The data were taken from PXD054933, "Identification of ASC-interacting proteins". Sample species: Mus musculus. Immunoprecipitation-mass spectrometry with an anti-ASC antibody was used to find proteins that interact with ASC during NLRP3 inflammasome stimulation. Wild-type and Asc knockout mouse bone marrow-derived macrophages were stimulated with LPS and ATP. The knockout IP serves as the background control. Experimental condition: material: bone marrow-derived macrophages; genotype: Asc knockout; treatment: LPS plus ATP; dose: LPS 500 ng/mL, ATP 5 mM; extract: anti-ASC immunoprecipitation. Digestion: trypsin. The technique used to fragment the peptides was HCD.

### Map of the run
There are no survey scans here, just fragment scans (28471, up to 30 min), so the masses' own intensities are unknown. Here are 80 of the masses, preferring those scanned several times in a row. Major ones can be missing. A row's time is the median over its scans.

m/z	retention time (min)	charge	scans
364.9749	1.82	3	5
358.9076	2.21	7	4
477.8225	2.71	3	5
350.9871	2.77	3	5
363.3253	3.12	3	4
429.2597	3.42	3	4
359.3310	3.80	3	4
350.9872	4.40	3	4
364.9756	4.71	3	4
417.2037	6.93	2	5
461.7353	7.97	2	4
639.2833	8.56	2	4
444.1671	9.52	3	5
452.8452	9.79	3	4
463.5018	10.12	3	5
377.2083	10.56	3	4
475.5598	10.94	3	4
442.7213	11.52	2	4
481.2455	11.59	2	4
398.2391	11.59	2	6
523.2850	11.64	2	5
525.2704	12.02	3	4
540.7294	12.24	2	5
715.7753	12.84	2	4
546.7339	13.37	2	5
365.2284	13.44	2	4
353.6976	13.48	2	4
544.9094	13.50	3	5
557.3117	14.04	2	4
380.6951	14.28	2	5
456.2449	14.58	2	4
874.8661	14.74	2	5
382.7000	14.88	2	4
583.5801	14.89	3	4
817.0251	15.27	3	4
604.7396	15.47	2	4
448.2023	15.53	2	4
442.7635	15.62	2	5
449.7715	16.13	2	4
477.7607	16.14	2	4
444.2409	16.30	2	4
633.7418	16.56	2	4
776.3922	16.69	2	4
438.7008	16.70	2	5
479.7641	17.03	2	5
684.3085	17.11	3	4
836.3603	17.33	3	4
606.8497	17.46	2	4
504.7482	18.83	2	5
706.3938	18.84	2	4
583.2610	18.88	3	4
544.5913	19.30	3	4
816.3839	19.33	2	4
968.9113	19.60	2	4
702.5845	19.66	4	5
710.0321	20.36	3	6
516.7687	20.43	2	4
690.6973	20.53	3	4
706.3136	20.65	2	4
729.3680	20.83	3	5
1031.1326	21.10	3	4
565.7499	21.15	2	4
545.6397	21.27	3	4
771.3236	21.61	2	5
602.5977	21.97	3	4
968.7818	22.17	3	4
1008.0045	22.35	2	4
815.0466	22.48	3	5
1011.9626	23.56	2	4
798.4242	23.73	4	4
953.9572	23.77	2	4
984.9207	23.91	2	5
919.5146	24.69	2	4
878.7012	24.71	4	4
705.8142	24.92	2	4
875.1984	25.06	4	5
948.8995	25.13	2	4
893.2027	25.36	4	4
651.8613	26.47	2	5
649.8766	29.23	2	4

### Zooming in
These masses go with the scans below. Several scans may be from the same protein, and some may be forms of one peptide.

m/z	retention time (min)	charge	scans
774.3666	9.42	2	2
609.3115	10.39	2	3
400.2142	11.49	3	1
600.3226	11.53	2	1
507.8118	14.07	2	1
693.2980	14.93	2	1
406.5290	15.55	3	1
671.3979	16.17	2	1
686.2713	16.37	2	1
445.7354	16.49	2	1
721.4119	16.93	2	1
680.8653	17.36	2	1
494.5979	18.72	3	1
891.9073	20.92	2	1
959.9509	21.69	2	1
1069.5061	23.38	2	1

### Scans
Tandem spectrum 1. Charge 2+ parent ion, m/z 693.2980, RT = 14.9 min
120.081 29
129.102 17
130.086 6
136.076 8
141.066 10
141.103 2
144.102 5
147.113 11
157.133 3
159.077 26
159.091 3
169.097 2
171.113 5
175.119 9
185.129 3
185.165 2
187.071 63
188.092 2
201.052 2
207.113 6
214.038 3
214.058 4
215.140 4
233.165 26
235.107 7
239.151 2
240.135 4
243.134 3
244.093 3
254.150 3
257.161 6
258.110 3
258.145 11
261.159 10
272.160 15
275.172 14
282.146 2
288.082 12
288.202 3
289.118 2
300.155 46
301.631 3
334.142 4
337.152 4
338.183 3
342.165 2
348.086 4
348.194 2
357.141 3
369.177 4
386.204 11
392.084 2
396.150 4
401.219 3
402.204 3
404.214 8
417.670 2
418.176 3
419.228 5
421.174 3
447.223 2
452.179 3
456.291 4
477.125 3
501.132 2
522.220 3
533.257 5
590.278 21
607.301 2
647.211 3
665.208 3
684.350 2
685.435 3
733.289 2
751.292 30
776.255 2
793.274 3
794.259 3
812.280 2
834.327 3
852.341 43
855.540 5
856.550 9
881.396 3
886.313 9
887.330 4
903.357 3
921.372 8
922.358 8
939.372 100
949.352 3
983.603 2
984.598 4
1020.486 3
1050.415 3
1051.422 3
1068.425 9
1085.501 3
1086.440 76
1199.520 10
Fragment annotation:
y(1): 147.11
y(2): 275.17
y(3): 404.21
y(4): 533.26
y(5): 590.28
y(6): 751.29
y(7): 852.34
y(8): 939.37
y(9): 1086.44
y(10): 1199.52
b(2): 187.07
b(3): 300.16
b(4): 447.22
y(1)-H2O: 129.10
y(1)-NH3: 130.09
y(2)-H2O: 257.16
y(2)-NH3: 258.15
y(3)-H2O: 386.20
y(6)-H2O: 733.29
y(7)-H2O: 834.33
y(7)-H2O++: 417.67
y(9)-H2O: 1068.43
b(3)-H2O: 282.15
a(2): 159.08
a(3): 272.16
a(4): 419.23
int(FS-CO): 207.11
int(EI-CO): 215.14
int(IF-CO): 233.17
int(FS): 235.11
int(EI): 243.13
int(EQ): 258.11
int(IF): 261.16
int(C[+58.0055]GE): 348.09
int(IFS): 348.19
int(C[+58.0055]GEE): 477.13
imm. F: 120.08
Peptide: GEIFSTC[+58.0055]GEEQK (probable, 90%)

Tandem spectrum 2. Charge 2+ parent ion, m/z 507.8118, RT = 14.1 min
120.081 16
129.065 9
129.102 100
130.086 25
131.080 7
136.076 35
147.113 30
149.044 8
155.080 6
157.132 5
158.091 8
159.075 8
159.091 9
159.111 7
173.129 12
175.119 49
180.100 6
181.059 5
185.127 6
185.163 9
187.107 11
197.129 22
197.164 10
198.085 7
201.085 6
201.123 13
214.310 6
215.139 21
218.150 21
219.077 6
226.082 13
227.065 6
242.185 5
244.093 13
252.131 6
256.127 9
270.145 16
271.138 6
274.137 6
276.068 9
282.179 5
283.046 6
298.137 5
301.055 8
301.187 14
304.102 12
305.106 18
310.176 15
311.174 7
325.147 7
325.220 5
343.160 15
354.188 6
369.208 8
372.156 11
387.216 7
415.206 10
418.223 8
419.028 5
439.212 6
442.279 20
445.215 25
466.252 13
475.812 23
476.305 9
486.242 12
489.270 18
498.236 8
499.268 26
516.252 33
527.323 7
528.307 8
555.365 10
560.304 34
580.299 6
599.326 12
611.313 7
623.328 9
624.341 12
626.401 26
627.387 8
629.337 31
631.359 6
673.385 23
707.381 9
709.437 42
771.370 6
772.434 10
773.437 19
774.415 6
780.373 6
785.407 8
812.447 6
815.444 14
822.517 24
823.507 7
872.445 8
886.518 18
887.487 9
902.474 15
Fragment annotation:
y(1): 175.12
y(4): 442.28
y(5): 555.37
y(6): 626.40
y(7): 773.44
y(7)++: 387.22
y(8): 886.52
b(2): 242.19
y(1)-NH3: 158.09
y(7)-CH4SO: 709.44
y(8)-CH4SO: 822.52
p-CH4SO++: 475.81
Peptide: KLM(ox)ALGPIR (probable, 90%)
Likely also present: QDVLAAAEAK (2+), giving y(1) 147.11, y(2) 218.15, b(2) 244.09, b(3) 343.16, y(5) 489.27, y(6) 560.30, y(7) 673.39, y(9) 887.49

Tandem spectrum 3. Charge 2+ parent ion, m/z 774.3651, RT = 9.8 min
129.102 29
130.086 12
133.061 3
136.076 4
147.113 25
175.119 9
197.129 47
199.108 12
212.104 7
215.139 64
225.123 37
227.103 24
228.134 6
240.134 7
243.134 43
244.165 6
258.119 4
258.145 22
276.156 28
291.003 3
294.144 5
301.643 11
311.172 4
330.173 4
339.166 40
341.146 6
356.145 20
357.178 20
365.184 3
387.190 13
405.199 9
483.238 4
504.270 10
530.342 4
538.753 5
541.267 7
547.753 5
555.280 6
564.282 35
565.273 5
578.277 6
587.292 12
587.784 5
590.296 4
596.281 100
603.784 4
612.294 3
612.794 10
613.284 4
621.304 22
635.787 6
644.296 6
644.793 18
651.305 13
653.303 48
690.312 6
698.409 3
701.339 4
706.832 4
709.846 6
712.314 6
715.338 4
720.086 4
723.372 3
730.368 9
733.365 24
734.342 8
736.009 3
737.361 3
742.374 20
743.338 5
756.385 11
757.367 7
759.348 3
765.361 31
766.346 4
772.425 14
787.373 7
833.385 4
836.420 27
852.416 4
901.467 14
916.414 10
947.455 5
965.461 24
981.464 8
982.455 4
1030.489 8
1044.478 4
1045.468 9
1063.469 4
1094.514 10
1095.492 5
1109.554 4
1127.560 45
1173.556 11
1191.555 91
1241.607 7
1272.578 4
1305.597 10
Fragment annotation:
y(1): 147.11
y(2): 276.16
y(3): 405.20
y(4): 504.27
y(5): 651.31
y(7): 836.42
y(8): 965.46
y(8)++: 483.24
y(9): 1094.51
y(9)++: 547.75
y(10): 1191.56
y(10)++: 596.28
y(11): 1305.60
y(11)++: 653.30
y(12)++: 709.85
b(2): 243.13
b(3): 357.18
b(6): 712.31
b(9): 1044.48
b(11): 1272.58
y(1)-H2O: 129.10
y(1)-NH3: 130.09
y(2)-H2O: 258.15
y(3)-H2O: 387.19
y(7)-CH4SO: 772.43
y(8)-CH4SO: 901.47
y(8)-H2O: 947.46
y(9)-H2O++: 538.75
y(10)-CH4SO: 1127.56
y(10)-H2O: 1173.56
y(10)-CH4SO++: 564.28
y(11)-CH4SO: 1241.61
y(11)-CH4SO++: 621.30
y(11)-H2O++: 644.30
y(11)-NH3++: 644.79
y(12)-NH3++: 701.34
b(2)-H2O: 225.12
b(3)-H2O: 339.17
a(2): 215.14
p-H2O++: 765.36
int(PE-CO): 199.11
int(NP): 212.10
int(PE): 227.10
int(LN): 228.13
int(NPE): 341.15
int(PEE): 356.15
Peptide: ELNPEEGKM(ox)VEEK (secure, 99%)

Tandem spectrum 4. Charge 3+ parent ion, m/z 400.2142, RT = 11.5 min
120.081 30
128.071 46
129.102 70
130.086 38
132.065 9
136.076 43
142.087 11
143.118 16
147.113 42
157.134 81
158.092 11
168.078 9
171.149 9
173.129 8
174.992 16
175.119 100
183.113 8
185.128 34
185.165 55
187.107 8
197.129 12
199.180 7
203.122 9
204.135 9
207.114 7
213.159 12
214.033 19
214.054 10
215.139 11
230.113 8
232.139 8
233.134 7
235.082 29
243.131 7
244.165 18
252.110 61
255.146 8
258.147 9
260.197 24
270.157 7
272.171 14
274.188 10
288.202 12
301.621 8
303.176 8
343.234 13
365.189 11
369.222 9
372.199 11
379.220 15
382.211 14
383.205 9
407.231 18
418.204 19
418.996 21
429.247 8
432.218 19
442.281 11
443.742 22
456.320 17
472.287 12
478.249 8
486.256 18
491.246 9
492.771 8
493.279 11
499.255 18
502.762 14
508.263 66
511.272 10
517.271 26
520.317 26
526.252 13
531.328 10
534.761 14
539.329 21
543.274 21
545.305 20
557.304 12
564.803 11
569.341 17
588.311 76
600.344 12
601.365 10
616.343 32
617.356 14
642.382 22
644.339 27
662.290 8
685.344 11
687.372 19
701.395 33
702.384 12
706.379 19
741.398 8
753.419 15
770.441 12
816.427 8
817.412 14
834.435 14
Fragment annotation:
y(1): 147.11
y(2): 260.20
y(3): 407.23
y(4): 520.32
y(6): 706.38
y(7): 834.44
y(8)++: 486.26
y(9)++: 543.27
b(3): 365.19
y(1)-H2O: 129.10
y(1)-NH3: 130.09
y(3)-CH4SO: 343.23
y(4)-CH4SO: 456.32
y(6)-CH4SO: 642.38
y(7)-CH4SO: 770.44
y(7)-H2O: 816.43
y(7)-NH3: 817.41
y(9)-CH4SO++: 511.27
y(9)-NH3++: 534.76
b(6)-NH3: 662.29
Peptide: LNHQGELM(ox)LK (probable, 90%)

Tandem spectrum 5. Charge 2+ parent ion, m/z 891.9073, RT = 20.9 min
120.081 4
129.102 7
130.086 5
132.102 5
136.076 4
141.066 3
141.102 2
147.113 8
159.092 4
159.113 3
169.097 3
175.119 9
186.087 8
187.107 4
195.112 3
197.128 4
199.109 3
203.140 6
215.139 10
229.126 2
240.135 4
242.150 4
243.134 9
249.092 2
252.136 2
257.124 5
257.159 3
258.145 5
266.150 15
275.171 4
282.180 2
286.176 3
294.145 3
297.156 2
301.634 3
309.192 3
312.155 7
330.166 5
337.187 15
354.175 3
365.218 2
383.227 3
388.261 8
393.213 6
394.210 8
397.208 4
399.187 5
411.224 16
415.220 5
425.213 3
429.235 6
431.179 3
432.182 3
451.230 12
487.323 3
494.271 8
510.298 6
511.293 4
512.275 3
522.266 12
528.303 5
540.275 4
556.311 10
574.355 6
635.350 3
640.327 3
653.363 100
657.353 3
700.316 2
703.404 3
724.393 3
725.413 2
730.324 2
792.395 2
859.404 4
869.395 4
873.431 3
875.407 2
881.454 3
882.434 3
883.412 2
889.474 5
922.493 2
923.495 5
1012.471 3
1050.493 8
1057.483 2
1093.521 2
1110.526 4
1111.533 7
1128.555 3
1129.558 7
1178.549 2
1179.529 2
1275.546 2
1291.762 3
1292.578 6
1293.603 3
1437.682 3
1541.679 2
Fragment annotation:
y(1): 147.11
y(2): 275.17
y(3): 388.26
y(4): 487.32
y(5): 574.36
y(6): 703.40
y(7): 889.47
y(8): 1050.49
y(9): 1178.55
y(10): 1292.58
b(2): 243.13
y(1)-H2O: 129.10
y(1)-NH3: 130.09
y(2)-H2O: 257.16
y(2)-NH3: 258.15
a(2): 215.14
imm. W: 159.09
Peptide: LETM[+15.9949]NQC[+58.0055]WESVLQK (probable, 90%)

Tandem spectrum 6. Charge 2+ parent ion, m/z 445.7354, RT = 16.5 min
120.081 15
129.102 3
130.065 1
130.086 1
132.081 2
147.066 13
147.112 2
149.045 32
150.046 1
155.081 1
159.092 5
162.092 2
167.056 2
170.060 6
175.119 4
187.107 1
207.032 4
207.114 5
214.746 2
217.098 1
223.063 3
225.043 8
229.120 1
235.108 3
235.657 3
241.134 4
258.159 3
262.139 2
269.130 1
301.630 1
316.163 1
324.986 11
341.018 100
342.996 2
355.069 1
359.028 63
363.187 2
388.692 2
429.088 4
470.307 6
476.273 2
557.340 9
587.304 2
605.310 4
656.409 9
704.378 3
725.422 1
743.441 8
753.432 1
Fragment annotation:
y(1): 147.11
y(2): 262.14
y(3): 363.19
y(4): 476.27
y(5): 605.31
y(6): 704.38
y(1)-H2O: 129.10
y(1)-NH3: 130.09
y(5)-H2O: 587.30
a(2): 258.16
imm. W: 159.09
Peptide: WVELTDK (probable, 90%)

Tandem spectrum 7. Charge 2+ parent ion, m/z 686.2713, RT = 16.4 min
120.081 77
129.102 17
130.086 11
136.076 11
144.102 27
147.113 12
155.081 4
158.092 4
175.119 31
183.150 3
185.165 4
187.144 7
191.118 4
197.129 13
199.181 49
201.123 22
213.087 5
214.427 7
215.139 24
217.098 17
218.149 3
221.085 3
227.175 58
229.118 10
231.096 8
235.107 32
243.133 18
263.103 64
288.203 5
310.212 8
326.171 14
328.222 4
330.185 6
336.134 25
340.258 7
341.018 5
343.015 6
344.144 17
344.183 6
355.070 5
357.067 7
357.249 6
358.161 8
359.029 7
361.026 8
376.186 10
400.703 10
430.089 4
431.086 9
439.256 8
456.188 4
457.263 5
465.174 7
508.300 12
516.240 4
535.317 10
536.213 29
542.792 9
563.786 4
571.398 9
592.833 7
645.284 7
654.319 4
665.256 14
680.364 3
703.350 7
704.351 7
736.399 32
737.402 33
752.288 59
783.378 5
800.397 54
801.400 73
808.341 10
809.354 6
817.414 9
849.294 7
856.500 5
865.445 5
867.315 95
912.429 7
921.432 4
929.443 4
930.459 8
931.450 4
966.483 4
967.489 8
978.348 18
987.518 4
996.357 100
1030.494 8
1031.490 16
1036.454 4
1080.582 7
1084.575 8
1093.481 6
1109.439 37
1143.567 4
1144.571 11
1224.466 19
Fragment annotation:
y(1): 175.12
y(2): 336.13
y(3): 465.17
y(4): 536.21
y(5): 665.26
y(6): 752.29
y(7): 867.32
y(8): 996.36
y(9): 1109.44
y(10): 1224.47
b(2): 263.10
b(3): 376.19
y(1)-NH3: 158.09
y(8)-H2O: 978.35
a(2): 235.11
int(DI-CO): 201.12
int(IE-CO): 215.14
int(DI): 229.12
int(IE): 243.13
int(DIE): 358.16
imm. F: 120.08
Peptide: FDIEDSEAEC[+58.0055]R (probable, 90%)

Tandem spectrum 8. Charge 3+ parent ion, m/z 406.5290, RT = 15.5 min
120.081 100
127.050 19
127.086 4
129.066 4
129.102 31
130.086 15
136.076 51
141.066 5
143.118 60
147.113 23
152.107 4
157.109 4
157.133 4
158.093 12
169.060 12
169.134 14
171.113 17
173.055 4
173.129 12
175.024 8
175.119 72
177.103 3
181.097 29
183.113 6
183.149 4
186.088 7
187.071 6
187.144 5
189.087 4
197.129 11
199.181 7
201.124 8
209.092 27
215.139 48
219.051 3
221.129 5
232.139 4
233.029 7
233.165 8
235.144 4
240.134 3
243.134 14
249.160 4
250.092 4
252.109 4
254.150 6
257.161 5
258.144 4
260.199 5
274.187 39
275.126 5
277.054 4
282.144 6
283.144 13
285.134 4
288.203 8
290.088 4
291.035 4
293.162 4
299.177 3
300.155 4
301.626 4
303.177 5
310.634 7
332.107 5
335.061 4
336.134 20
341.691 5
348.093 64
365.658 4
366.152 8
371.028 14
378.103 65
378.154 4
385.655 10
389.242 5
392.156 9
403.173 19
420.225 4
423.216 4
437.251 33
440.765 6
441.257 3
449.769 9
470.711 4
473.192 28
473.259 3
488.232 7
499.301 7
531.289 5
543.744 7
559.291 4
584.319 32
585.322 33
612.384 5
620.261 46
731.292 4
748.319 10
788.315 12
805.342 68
Fragment annotation:
y(1): 175.12
y(2): 336.13
y(3): 473.19
y(4): 620.26
y(4)++: 310.63
y(5): 748.32
y(6): 805.34
y(6)++: 403.17
y(8)++: 488.23
b(2): 243.13
b(3): 300.16
y(1)-H2O: 157.11
y(1)-NH3: 158.09
y(5)-NH3: 731.29
y(5)-NH3++: 366.15
y(6)-NH3: 788.32
y(9)-H2O++: 543.74
b(3)-H2O: 282.14
a(2): 215.14
imm. F: 120.08
Peptide: LEGIGQFHC[+58.0055]R (probable, 90%)

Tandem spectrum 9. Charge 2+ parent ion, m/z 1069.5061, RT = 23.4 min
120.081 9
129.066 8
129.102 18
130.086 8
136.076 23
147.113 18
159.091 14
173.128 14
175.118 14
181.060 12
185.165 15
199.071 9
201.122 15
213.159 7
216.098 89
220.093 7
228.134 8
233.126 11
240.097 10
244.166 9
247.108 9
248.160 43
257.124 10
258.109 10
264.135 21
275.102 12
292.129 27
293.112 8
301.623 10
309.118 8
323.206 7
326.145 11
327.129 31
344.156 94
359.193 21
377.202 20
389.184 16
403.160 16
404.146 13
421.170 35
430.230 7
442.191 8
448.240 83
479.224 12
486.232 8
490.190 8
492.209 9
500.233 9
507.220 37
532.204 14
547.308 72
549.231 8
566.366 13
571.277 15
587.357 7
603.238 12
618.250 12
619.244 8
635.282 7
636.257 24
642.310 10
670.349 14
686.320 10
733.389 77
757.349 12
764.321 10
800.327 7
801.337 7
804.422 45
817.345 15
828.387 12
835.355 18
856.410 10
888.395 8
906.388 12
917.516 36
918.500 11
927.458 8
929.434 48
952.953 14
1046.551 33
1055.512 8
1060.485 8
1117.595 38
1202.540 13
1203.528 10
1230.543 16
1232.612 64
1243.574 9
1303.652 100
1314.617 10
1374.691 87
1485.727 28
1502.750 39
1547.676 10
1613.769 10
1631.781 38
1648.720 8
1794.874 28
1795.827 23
Fragment annotation:
y(1): 147.11
y(2): 248.16
y(3): 377.20
y(4): 448.24
y(5): 547.31
y(6): 733.39
y(7): 804.42
y(8): 917.52
y(9): 1046.55
y(10): 1117.60
y(11): 1232.61
y(12): 1303.65
y(13): 1374.69
y(14): 1502.75
y(15): 1631.78
b(2): 216.10
b(3): 344.16
b(4): 507.22
b(5): 636.26
b(6): 764.32
b(7): 835.36
b(8): 906.39
y(1)-H2O: 129.10
y(1)-NH3: 130.09
y(3)-H2O: 359.19
y(4)-H2O: 430.23
y(14)-NH3: 1485.73
y(15)-H2O: 1613.77
y(17)-H2O++: 952.95
b(2)-NH3: 199.07
b(3)-H2O: 326.15
b(3)-NH3: 327.13
b(4)-NH3: 490.19
b(5)-H2O: 618.25
b(7)-H2O: 817.35
a(4): 479.22
int(EQ-H2O): 240.10
int(QQ): 257.12
int(EQ): 258.11
int(QY-CO): 264.14
int(YE-H2O): 275.10
int(QY): 292.13
int(YE): 293.11
int(QYE-H2O): 403.16
int(QYE): 421.17
int(WVAE): 486.23
int(YEQA): 492.21
int(QQYE): 549.23
imm. Y: 136.08
imm. W: 159.09
Peptide: SQQYEQAADAELAWVAETK (secure, 99%)

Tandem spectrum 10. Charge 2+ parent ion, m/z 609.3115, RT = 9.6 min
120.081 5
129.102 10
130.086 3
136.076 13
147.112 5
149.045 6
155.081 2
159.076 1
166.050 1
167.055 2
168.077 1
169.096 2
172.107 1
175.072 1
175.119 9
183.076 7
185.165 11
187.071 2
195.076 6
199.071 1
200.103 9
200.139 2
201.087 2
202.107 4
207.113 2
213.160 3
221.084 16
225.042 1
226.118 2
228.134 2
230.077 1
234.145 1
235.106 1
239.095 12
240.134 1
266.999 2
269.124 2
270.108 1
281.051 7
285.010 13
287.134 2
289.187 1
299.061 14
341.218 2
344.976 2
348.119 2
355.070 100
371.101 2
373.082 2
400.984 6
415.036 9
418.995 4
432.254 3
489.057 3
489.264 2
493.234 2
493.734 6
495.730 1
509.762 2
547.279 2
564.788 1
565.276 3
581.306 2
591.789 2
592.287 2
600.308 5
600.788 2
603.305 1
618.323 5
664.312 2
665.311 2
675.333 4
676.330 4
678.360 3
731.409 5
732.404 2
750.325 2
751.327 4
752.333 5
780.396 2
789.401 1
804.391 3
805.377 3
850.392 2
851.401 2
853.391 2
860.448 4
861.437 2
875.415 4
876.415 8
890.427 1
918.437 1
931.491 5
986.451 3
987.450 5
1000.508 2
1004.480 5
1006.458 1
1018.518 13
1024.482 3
Fragment annotation:
y(1): 147.11
y(3): 432.25
y(4): 547.28
y(5): 618.32
y(6): 731.41
y(7): 860.45
y(8): 931.49
y(9): 1018.52
y(9)++: 509.76
b(2): 200.10
b(3): 287.13
b(6): 600.31
y(1)-H2O: 129.10
y(1)-NH3: 130.09
y(9)-H2O: 1000.51
y(10)-H2O++: 564.79
y(10)-NH3++: 565.28
b(2)-NH3: 183.08
b(3)-H2O: 269.12
b(3)-NH3: 270.11
a(2): 172.11
p-NH3++: 600.79
Peptide: AQSAELADREK (secure, 99%)

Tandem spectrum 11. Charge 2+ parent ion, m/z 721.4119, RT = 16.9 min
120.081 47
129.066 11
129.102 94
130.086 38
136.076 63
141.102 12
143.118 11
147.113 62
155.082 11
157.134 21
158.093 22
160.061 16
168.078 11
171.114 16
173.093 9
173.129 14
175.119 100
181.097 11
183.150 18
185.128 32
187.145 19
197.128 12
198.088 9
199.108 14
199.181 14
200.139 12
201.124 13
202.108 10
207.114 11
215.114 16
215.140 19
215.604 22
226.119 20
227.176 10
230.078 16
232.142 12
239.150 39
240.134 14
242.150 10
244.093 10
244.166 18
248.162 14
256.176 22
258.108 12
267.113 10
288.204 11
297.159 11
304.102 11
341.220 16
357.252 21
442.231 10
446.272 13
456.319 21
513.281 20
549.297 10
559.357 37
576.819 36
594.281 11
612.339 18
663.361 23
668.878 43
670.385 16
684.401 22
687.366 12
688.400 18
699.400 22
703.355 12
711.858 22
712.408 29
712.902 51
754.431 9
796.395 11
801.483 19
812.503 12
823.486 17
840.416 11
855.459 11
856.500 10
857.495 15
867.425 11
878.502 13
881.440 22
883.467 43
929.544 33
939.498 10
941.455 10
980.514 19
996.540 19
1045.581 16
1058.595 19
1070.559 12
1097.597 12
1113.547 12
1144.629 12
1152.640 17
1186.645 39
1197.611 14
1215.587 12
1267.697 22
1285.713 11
Fragment annotation:
y(1): 175.12
y(2): 232.14
y(4): 446.27
y(5): 559.36
y(6): 688.40
y(7): 801.48
y(8): 929.54
y(9): 1058.60
y(10): 1186.65
b(2): 256.18
b(4): 513.28
b(6): 754.43
b(7): 883.47
b(7)++: 442.23
b(8): 996.54
b(9): 1097.60
b(9)++: 549.30
b(11): 1267.70
y(1)-NH3: 158.09
y(2)-NH3: 215.11
y(6)-H2O: 670.39
y(11)-NH3++: 663.36
b(2)-NH3: 239.15
p-H2O++: 712.41
p-NH3++: 712.90
Peptide: VRQEQLELTLGR (secure, 99%)

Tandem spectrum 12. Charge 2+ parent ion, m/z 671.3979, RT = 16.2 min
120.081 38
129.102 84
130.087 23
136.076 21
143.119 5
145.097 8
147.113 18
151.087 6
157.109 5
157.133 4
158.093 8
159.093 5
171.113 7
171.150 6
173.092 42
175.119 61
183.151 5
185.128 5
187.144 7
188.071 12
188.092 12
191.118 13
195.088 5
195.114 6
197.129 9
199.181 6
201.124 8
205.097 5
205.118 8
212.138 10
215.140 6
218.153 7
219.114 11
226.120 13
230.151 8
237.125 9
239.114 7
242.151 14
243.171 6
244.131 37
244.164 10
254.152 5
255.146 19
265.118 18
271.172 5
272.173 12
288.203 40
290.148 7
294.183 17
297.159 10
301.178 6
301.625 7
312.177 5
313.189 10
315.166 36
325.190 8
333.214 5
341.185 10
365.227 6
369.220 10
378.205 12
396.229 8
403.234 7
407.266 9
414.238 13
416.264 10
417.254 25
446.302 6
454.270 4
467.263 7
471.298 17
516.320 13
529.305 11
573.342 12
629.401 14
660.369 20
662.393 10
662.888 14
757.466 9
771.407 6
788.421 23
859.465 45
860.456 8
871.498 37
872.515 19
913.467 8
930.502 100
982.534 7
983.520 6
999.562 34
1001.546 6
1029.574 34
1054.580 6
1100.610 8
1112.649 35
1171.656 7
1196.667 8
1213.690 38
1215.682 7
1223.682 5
Fragment annotation:
y(1): 175.12
y(2): 288.20
y(4): 516.32
y(5): 629.40
y(6): 757.47
y(7): 871.50
y(8): 999.56
y(9): 1112.65
y(10): 1213.69
b(2): 230.15
b(4): 471.30
b(9): 1054.58
y(1)-H2O: 157.11
y(1)-NH3: 158.09
y(2)-NH3: 271.17
y(8)-NH3: 982.53
y(10)-NH3: 1196.67
b(2)-H2O: 212.14
b(4)-NH3: 454.27
p-H2O++: 662.39
p-NH3++: 662.89
Peptide: KTLQNQLVELR (secure, 99%)

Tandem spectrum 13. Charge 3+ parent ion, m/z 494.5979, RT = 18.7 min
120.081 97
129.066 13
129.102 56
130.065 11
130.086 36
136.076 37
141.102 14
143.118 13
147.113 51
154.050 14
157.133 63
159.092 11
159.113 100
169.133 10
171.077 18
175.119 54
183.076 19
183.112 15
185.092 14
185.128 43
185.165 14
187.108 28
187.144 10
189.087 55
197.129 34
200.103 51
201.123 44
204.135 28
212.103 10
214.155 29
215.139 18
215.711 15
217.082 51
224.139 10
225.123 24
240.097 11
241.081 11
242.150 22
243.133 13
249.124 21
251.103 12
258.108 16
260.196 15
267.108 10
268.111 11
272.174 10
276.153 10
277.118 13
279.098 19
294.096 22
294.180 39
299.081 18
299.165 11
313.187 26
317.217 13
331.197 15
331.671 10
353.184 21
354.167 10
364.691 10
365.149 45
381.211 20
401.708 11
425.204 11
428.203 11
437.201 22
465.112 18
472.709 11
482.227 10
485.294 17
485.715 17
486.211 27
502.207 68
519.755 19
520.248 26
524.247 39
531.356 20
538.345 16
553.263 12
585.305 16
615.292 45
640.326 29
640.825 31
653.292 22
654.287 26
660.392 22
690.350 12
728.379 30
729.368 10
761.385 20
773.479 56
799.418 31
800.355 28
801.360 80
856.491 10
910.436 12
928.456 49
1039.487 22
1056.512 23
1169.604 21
Fragment annotation:
y(1): 147.11
y(2): 204.14
y(3): 365.15
y(3)++: 183.08
y(4): 502.21
y(5): 615.29
y(6): 728.38
y(6)++: 364.69
y(7): 799.42
y(8): 928.46
y(9): 1056.51
y(10): 1169.60
y(10)++: 585.31
b(2): 185.13
b(3): 313.19
y(1)-H2O: 129.10
y(1)-NH3: 130.09
y(2)-NH3: 187.11
y(8)-H2O: 910.44
y(9)-NH3: 1039.49
y(9)-H2O++: 519.76
y(9)-NH3++: 520.25
y(11)-H2O++: 640.33
y(11)-NH3++: 640.83
a(2): 157.13
Peptide: IAQLQEALLHC[+58.0055]GK (probable, 90%)

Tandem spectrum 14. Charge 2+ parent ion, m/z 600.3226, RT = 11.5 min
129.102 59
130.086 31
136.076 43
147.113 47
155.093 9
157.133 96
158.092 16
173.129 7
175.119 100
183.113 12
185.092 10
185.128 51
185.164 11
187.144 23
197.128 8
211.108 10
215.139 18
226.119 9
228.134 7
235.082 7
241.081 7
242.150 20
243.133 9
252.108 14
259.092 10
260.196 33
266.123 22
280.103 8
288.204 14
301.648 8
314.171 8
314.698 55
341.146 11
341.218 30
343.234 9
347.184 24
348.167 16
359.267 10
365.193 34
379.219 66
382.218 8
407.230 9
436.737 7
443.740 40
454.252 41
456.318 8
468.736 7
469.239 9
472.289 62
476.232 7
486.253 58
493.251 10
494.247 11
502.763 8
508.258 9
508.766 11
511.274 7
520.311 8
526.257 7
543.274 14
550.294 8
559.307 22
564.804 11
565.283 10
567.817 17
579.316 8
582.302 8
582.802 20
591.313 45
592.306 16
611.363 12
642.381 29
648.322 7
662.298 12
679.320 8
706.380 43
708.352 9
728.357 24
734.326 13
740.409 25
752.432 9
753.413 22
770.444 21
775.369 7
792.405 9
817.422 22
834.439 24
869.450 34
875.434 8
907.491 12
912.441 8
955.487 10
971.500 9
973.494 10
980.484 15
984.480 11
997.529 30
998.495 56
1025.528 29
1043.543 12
Fragment annotation:
y(1): 147.11
y(2): 260.20
y(3): 407.23
y(4): 520.31
y(6): 706.38
y(7): 834.44
y(8): 971.50
y(8)++: 486.25
y(9)++: 543.27
b(2): 228.13
b(3): 365.19
b(4): 493.25
b(6): 679.32
b(7): 792.41
y(1)-H2O: 129.10
y(1)-NH3: 130.09
y(3)-CH4SO: 343.23
y(4)-CH4SO: 456.32
y(6)-CH4SO: 642.38
y(7)-CH4SO: 770.44
y(8)-CH4SO++: 454.25
y(9)-CH4SO++: 511.27
b(2)-NH3: 211.11
b(3)-H2O: 347.18
b(3)-NH3: 348.17
b(7)-NH3: 775.37
b(8)-CH4SO: 875.43
p-CH4SO++: 567.82
Peptide: LNHQGELM(ox)LK picked at isotope +1 (probable, 90%)
Likely also present: ALEEERPSLR (2+), giving y(1) 175.12, b(2) 185.13, y(2) 288.20, b(3) 314.17, y(4) 472.29, b(6) 728.36, b(8) 912.44, b(9) 1025.53

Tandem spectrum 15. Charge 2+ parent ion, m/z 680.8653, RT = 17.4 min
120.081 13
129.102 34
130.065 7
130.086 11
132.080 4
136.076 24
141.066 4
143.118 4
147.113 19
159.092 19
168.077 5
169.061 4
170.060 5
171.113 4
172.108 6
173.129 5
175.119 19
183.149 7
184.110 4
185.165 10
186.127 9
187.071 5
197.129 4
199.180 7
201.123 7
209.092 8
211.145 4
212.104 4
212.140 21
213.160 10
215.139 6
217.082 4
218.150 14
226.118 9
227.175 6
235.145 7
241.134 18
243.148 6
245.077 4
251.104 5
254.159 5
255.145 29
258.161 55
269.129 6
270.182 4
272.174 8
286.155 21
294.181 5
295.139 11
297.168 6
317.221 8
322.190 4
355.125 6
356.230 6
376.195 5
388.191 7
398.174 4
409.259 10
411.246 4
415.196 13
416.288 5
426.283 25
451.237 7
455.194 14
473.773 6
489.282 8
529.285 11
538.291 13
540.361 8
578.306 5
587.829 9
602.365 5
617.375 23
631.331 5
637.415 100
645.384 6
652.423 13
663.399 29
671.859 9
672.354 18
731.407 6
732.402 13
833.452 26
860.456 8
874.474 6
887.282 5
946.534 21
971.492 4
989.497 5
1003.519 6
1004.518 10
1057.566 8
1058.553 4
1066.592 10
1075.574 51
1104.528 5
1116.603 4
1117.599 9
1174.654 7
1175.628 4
Against scan 6, the neutral mass is about 470.26 Da heavier. Shifted by that mass: scan 6's y(1) to 617.38 (y(5) here), y(2) to 732.40 (y(6) here), y(3) to 833.45 (y(7) here), y(4) to 946.53 (y(8) here), y(5) to 1075.57 (y(9) here).
Fragment annotation:
y(1): 175.12
y(3): 376.20
y(4): 489.28
y(5): 617.38
y(6): 732.40
y(7): 833.45
y(8): 946.53
y(8)++: 473.77
y(9): 1075.57
y(9)++: 538.29
y(10): 1174.65
y(10)++: 587.83
b(2): 286.16
b(3): 415.20
y(9)-H2O: 1057.57
y(9)-NH3: 1058.55
y(9)-H2O++: 529.29
a(2): 258.16
p-H2O++: 671.86
p-NH3++: 672.35
int(KLN): 356.23
imm. W: 159.09
Peptide: WVELTDKLNSR (secure, 99%)
Likely also present: EGADEEEWVVAK (2+), giving y(1) 147.11, b(2) 187.07, y(2) 218.15, y(3) 317.22, y(4) 416.29, y(5) 602.37, y(6) 731.41, y(7) 860.46, y(8) 989.50, y(9) 1104.53

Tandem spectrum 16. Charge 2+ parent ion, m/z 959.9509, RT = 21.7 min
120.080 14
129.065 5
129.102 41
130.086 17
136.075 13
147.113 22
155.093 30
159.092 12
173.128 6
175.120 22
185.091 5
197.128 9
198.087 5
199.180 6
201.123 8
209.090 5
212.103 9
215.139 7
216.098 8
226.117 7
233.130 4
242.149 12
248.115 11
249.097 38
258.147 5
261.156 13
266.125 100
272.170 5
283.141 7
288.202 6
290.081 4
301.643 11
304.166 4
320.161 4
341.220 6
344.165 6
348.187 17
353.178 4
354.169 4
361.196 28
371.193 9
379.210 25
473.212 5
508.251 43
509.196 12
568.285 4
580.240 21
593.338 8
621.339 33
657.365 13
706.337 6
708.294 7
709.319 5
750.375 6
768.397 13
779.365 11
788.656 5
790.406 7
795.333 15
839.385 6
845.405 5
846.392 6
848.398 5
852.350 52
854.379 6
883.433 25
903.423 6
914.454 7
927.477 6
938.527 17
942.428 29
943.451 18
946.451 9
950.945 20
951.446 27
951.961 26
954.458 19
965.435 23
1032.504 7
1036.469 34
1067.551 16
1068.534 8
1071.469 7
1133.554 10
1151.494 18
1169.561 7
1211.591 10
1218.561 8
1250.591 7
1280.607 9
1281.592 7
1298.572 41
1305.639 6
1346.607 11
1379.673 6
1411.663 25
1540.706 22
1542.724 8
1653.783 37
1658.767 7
Fragment annotation:
y(1): 147.11
y(2): 261.16
y(3): 348.19
y(4): 509.20
y(5): 580.24
y(6): 708.29
y(7): 795.33
y(8): 852.35
y(9): 965.44
y(10): 1036.47
y(11): 1151.49
y(12): 1298.57
y(13): 1411.66
y(13)++: 706.34
y(14): 1540.71
y(15): 1653.78
b(2): 266.13
b(3): 379.21
b(4): 508.25
b(5): 621.34
b(6): 768.40
b(7): 883.43
b(8): 954.46
b(9): 1067.55
b(11): 1211.59
b(15): 1658.77
y(1)-H2O: 129.10
y(1)-NH3: 130.09
b(2)-H2O: 248.12
b(2)-NH3: 249.10
b(3)-H2O: 361.20
a(5): 593.34
p-H2O++: 950.95
p-NH3++: 951.45
int(SQ-H2O): 198.09
int(SQ): 216.10
int(QL): 242.15
int(LGS): 258.15
int(QLE): 371.19
imm. F: 120.08
Peptide: HQLEIFDALGSQAC[+58.0055]SNK (probable, 90%)

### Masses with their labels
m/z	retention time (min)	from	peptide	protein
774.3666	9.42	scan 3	ELNPEEGKM(ox)VEEK	Macf1
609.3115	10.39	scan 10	AQSAELADREK	Macf1
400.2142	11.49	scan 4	LNHQGELM(ox)LK	Macf1
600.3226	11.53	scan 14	LNHQGELM(ox)LK picked at isotope +1	Macf1
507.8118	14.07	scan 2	KLM(ox)ALGPIR	Macf1
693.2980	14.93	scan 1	GEIFSTC[+58.0055]GEEQK	Macf1
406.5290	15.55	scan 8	LEGIGQFHC[+58.0055]R	Macf1
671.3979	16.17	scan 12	KTLQNQLVELR	Macf1
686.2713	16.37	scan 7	FDIEDSEAEC[+58.0055]R	Macf1
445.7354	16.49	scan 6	WVELTDK	Macf1
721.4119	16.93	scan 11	VRQEQLELTLGR	Macf1
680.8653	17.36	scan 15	WVELTDKLNSR	Macf1
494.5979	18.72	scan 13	IAQLQEALLHC[+58.0055]GK	Macf1
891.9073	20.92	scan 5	LETM[+15.9949]NQC[+58.0055]WESVLQK	Macf1
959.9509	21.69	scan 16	HQLEIFDALGSQAC[+58.0055]SNK	Macf1
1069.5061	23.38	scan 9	SQQYEQAADAELAWVAETK	Macf1

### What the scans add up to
- Scans 1, 2, 3, 4, 5, 6, 7, 8, 9, 10, 11, 12, 13, 14, 15 and 16: 15 peptides of Microtubule-actin cross-linking factor 1, isoforms 1/2/3/4 (Macf1, Q9QXZ0). These scans cover residues 4628-4638, 4835-4845, 4995-5011, 5082-5091, 5138-5148, 5182-5193, 5295-5307, 5371-5381, 5632-5650, 5652-5660, 5695-5706, 5808-5820, 6129-6138 and 6262-6275 of its 7354 residues.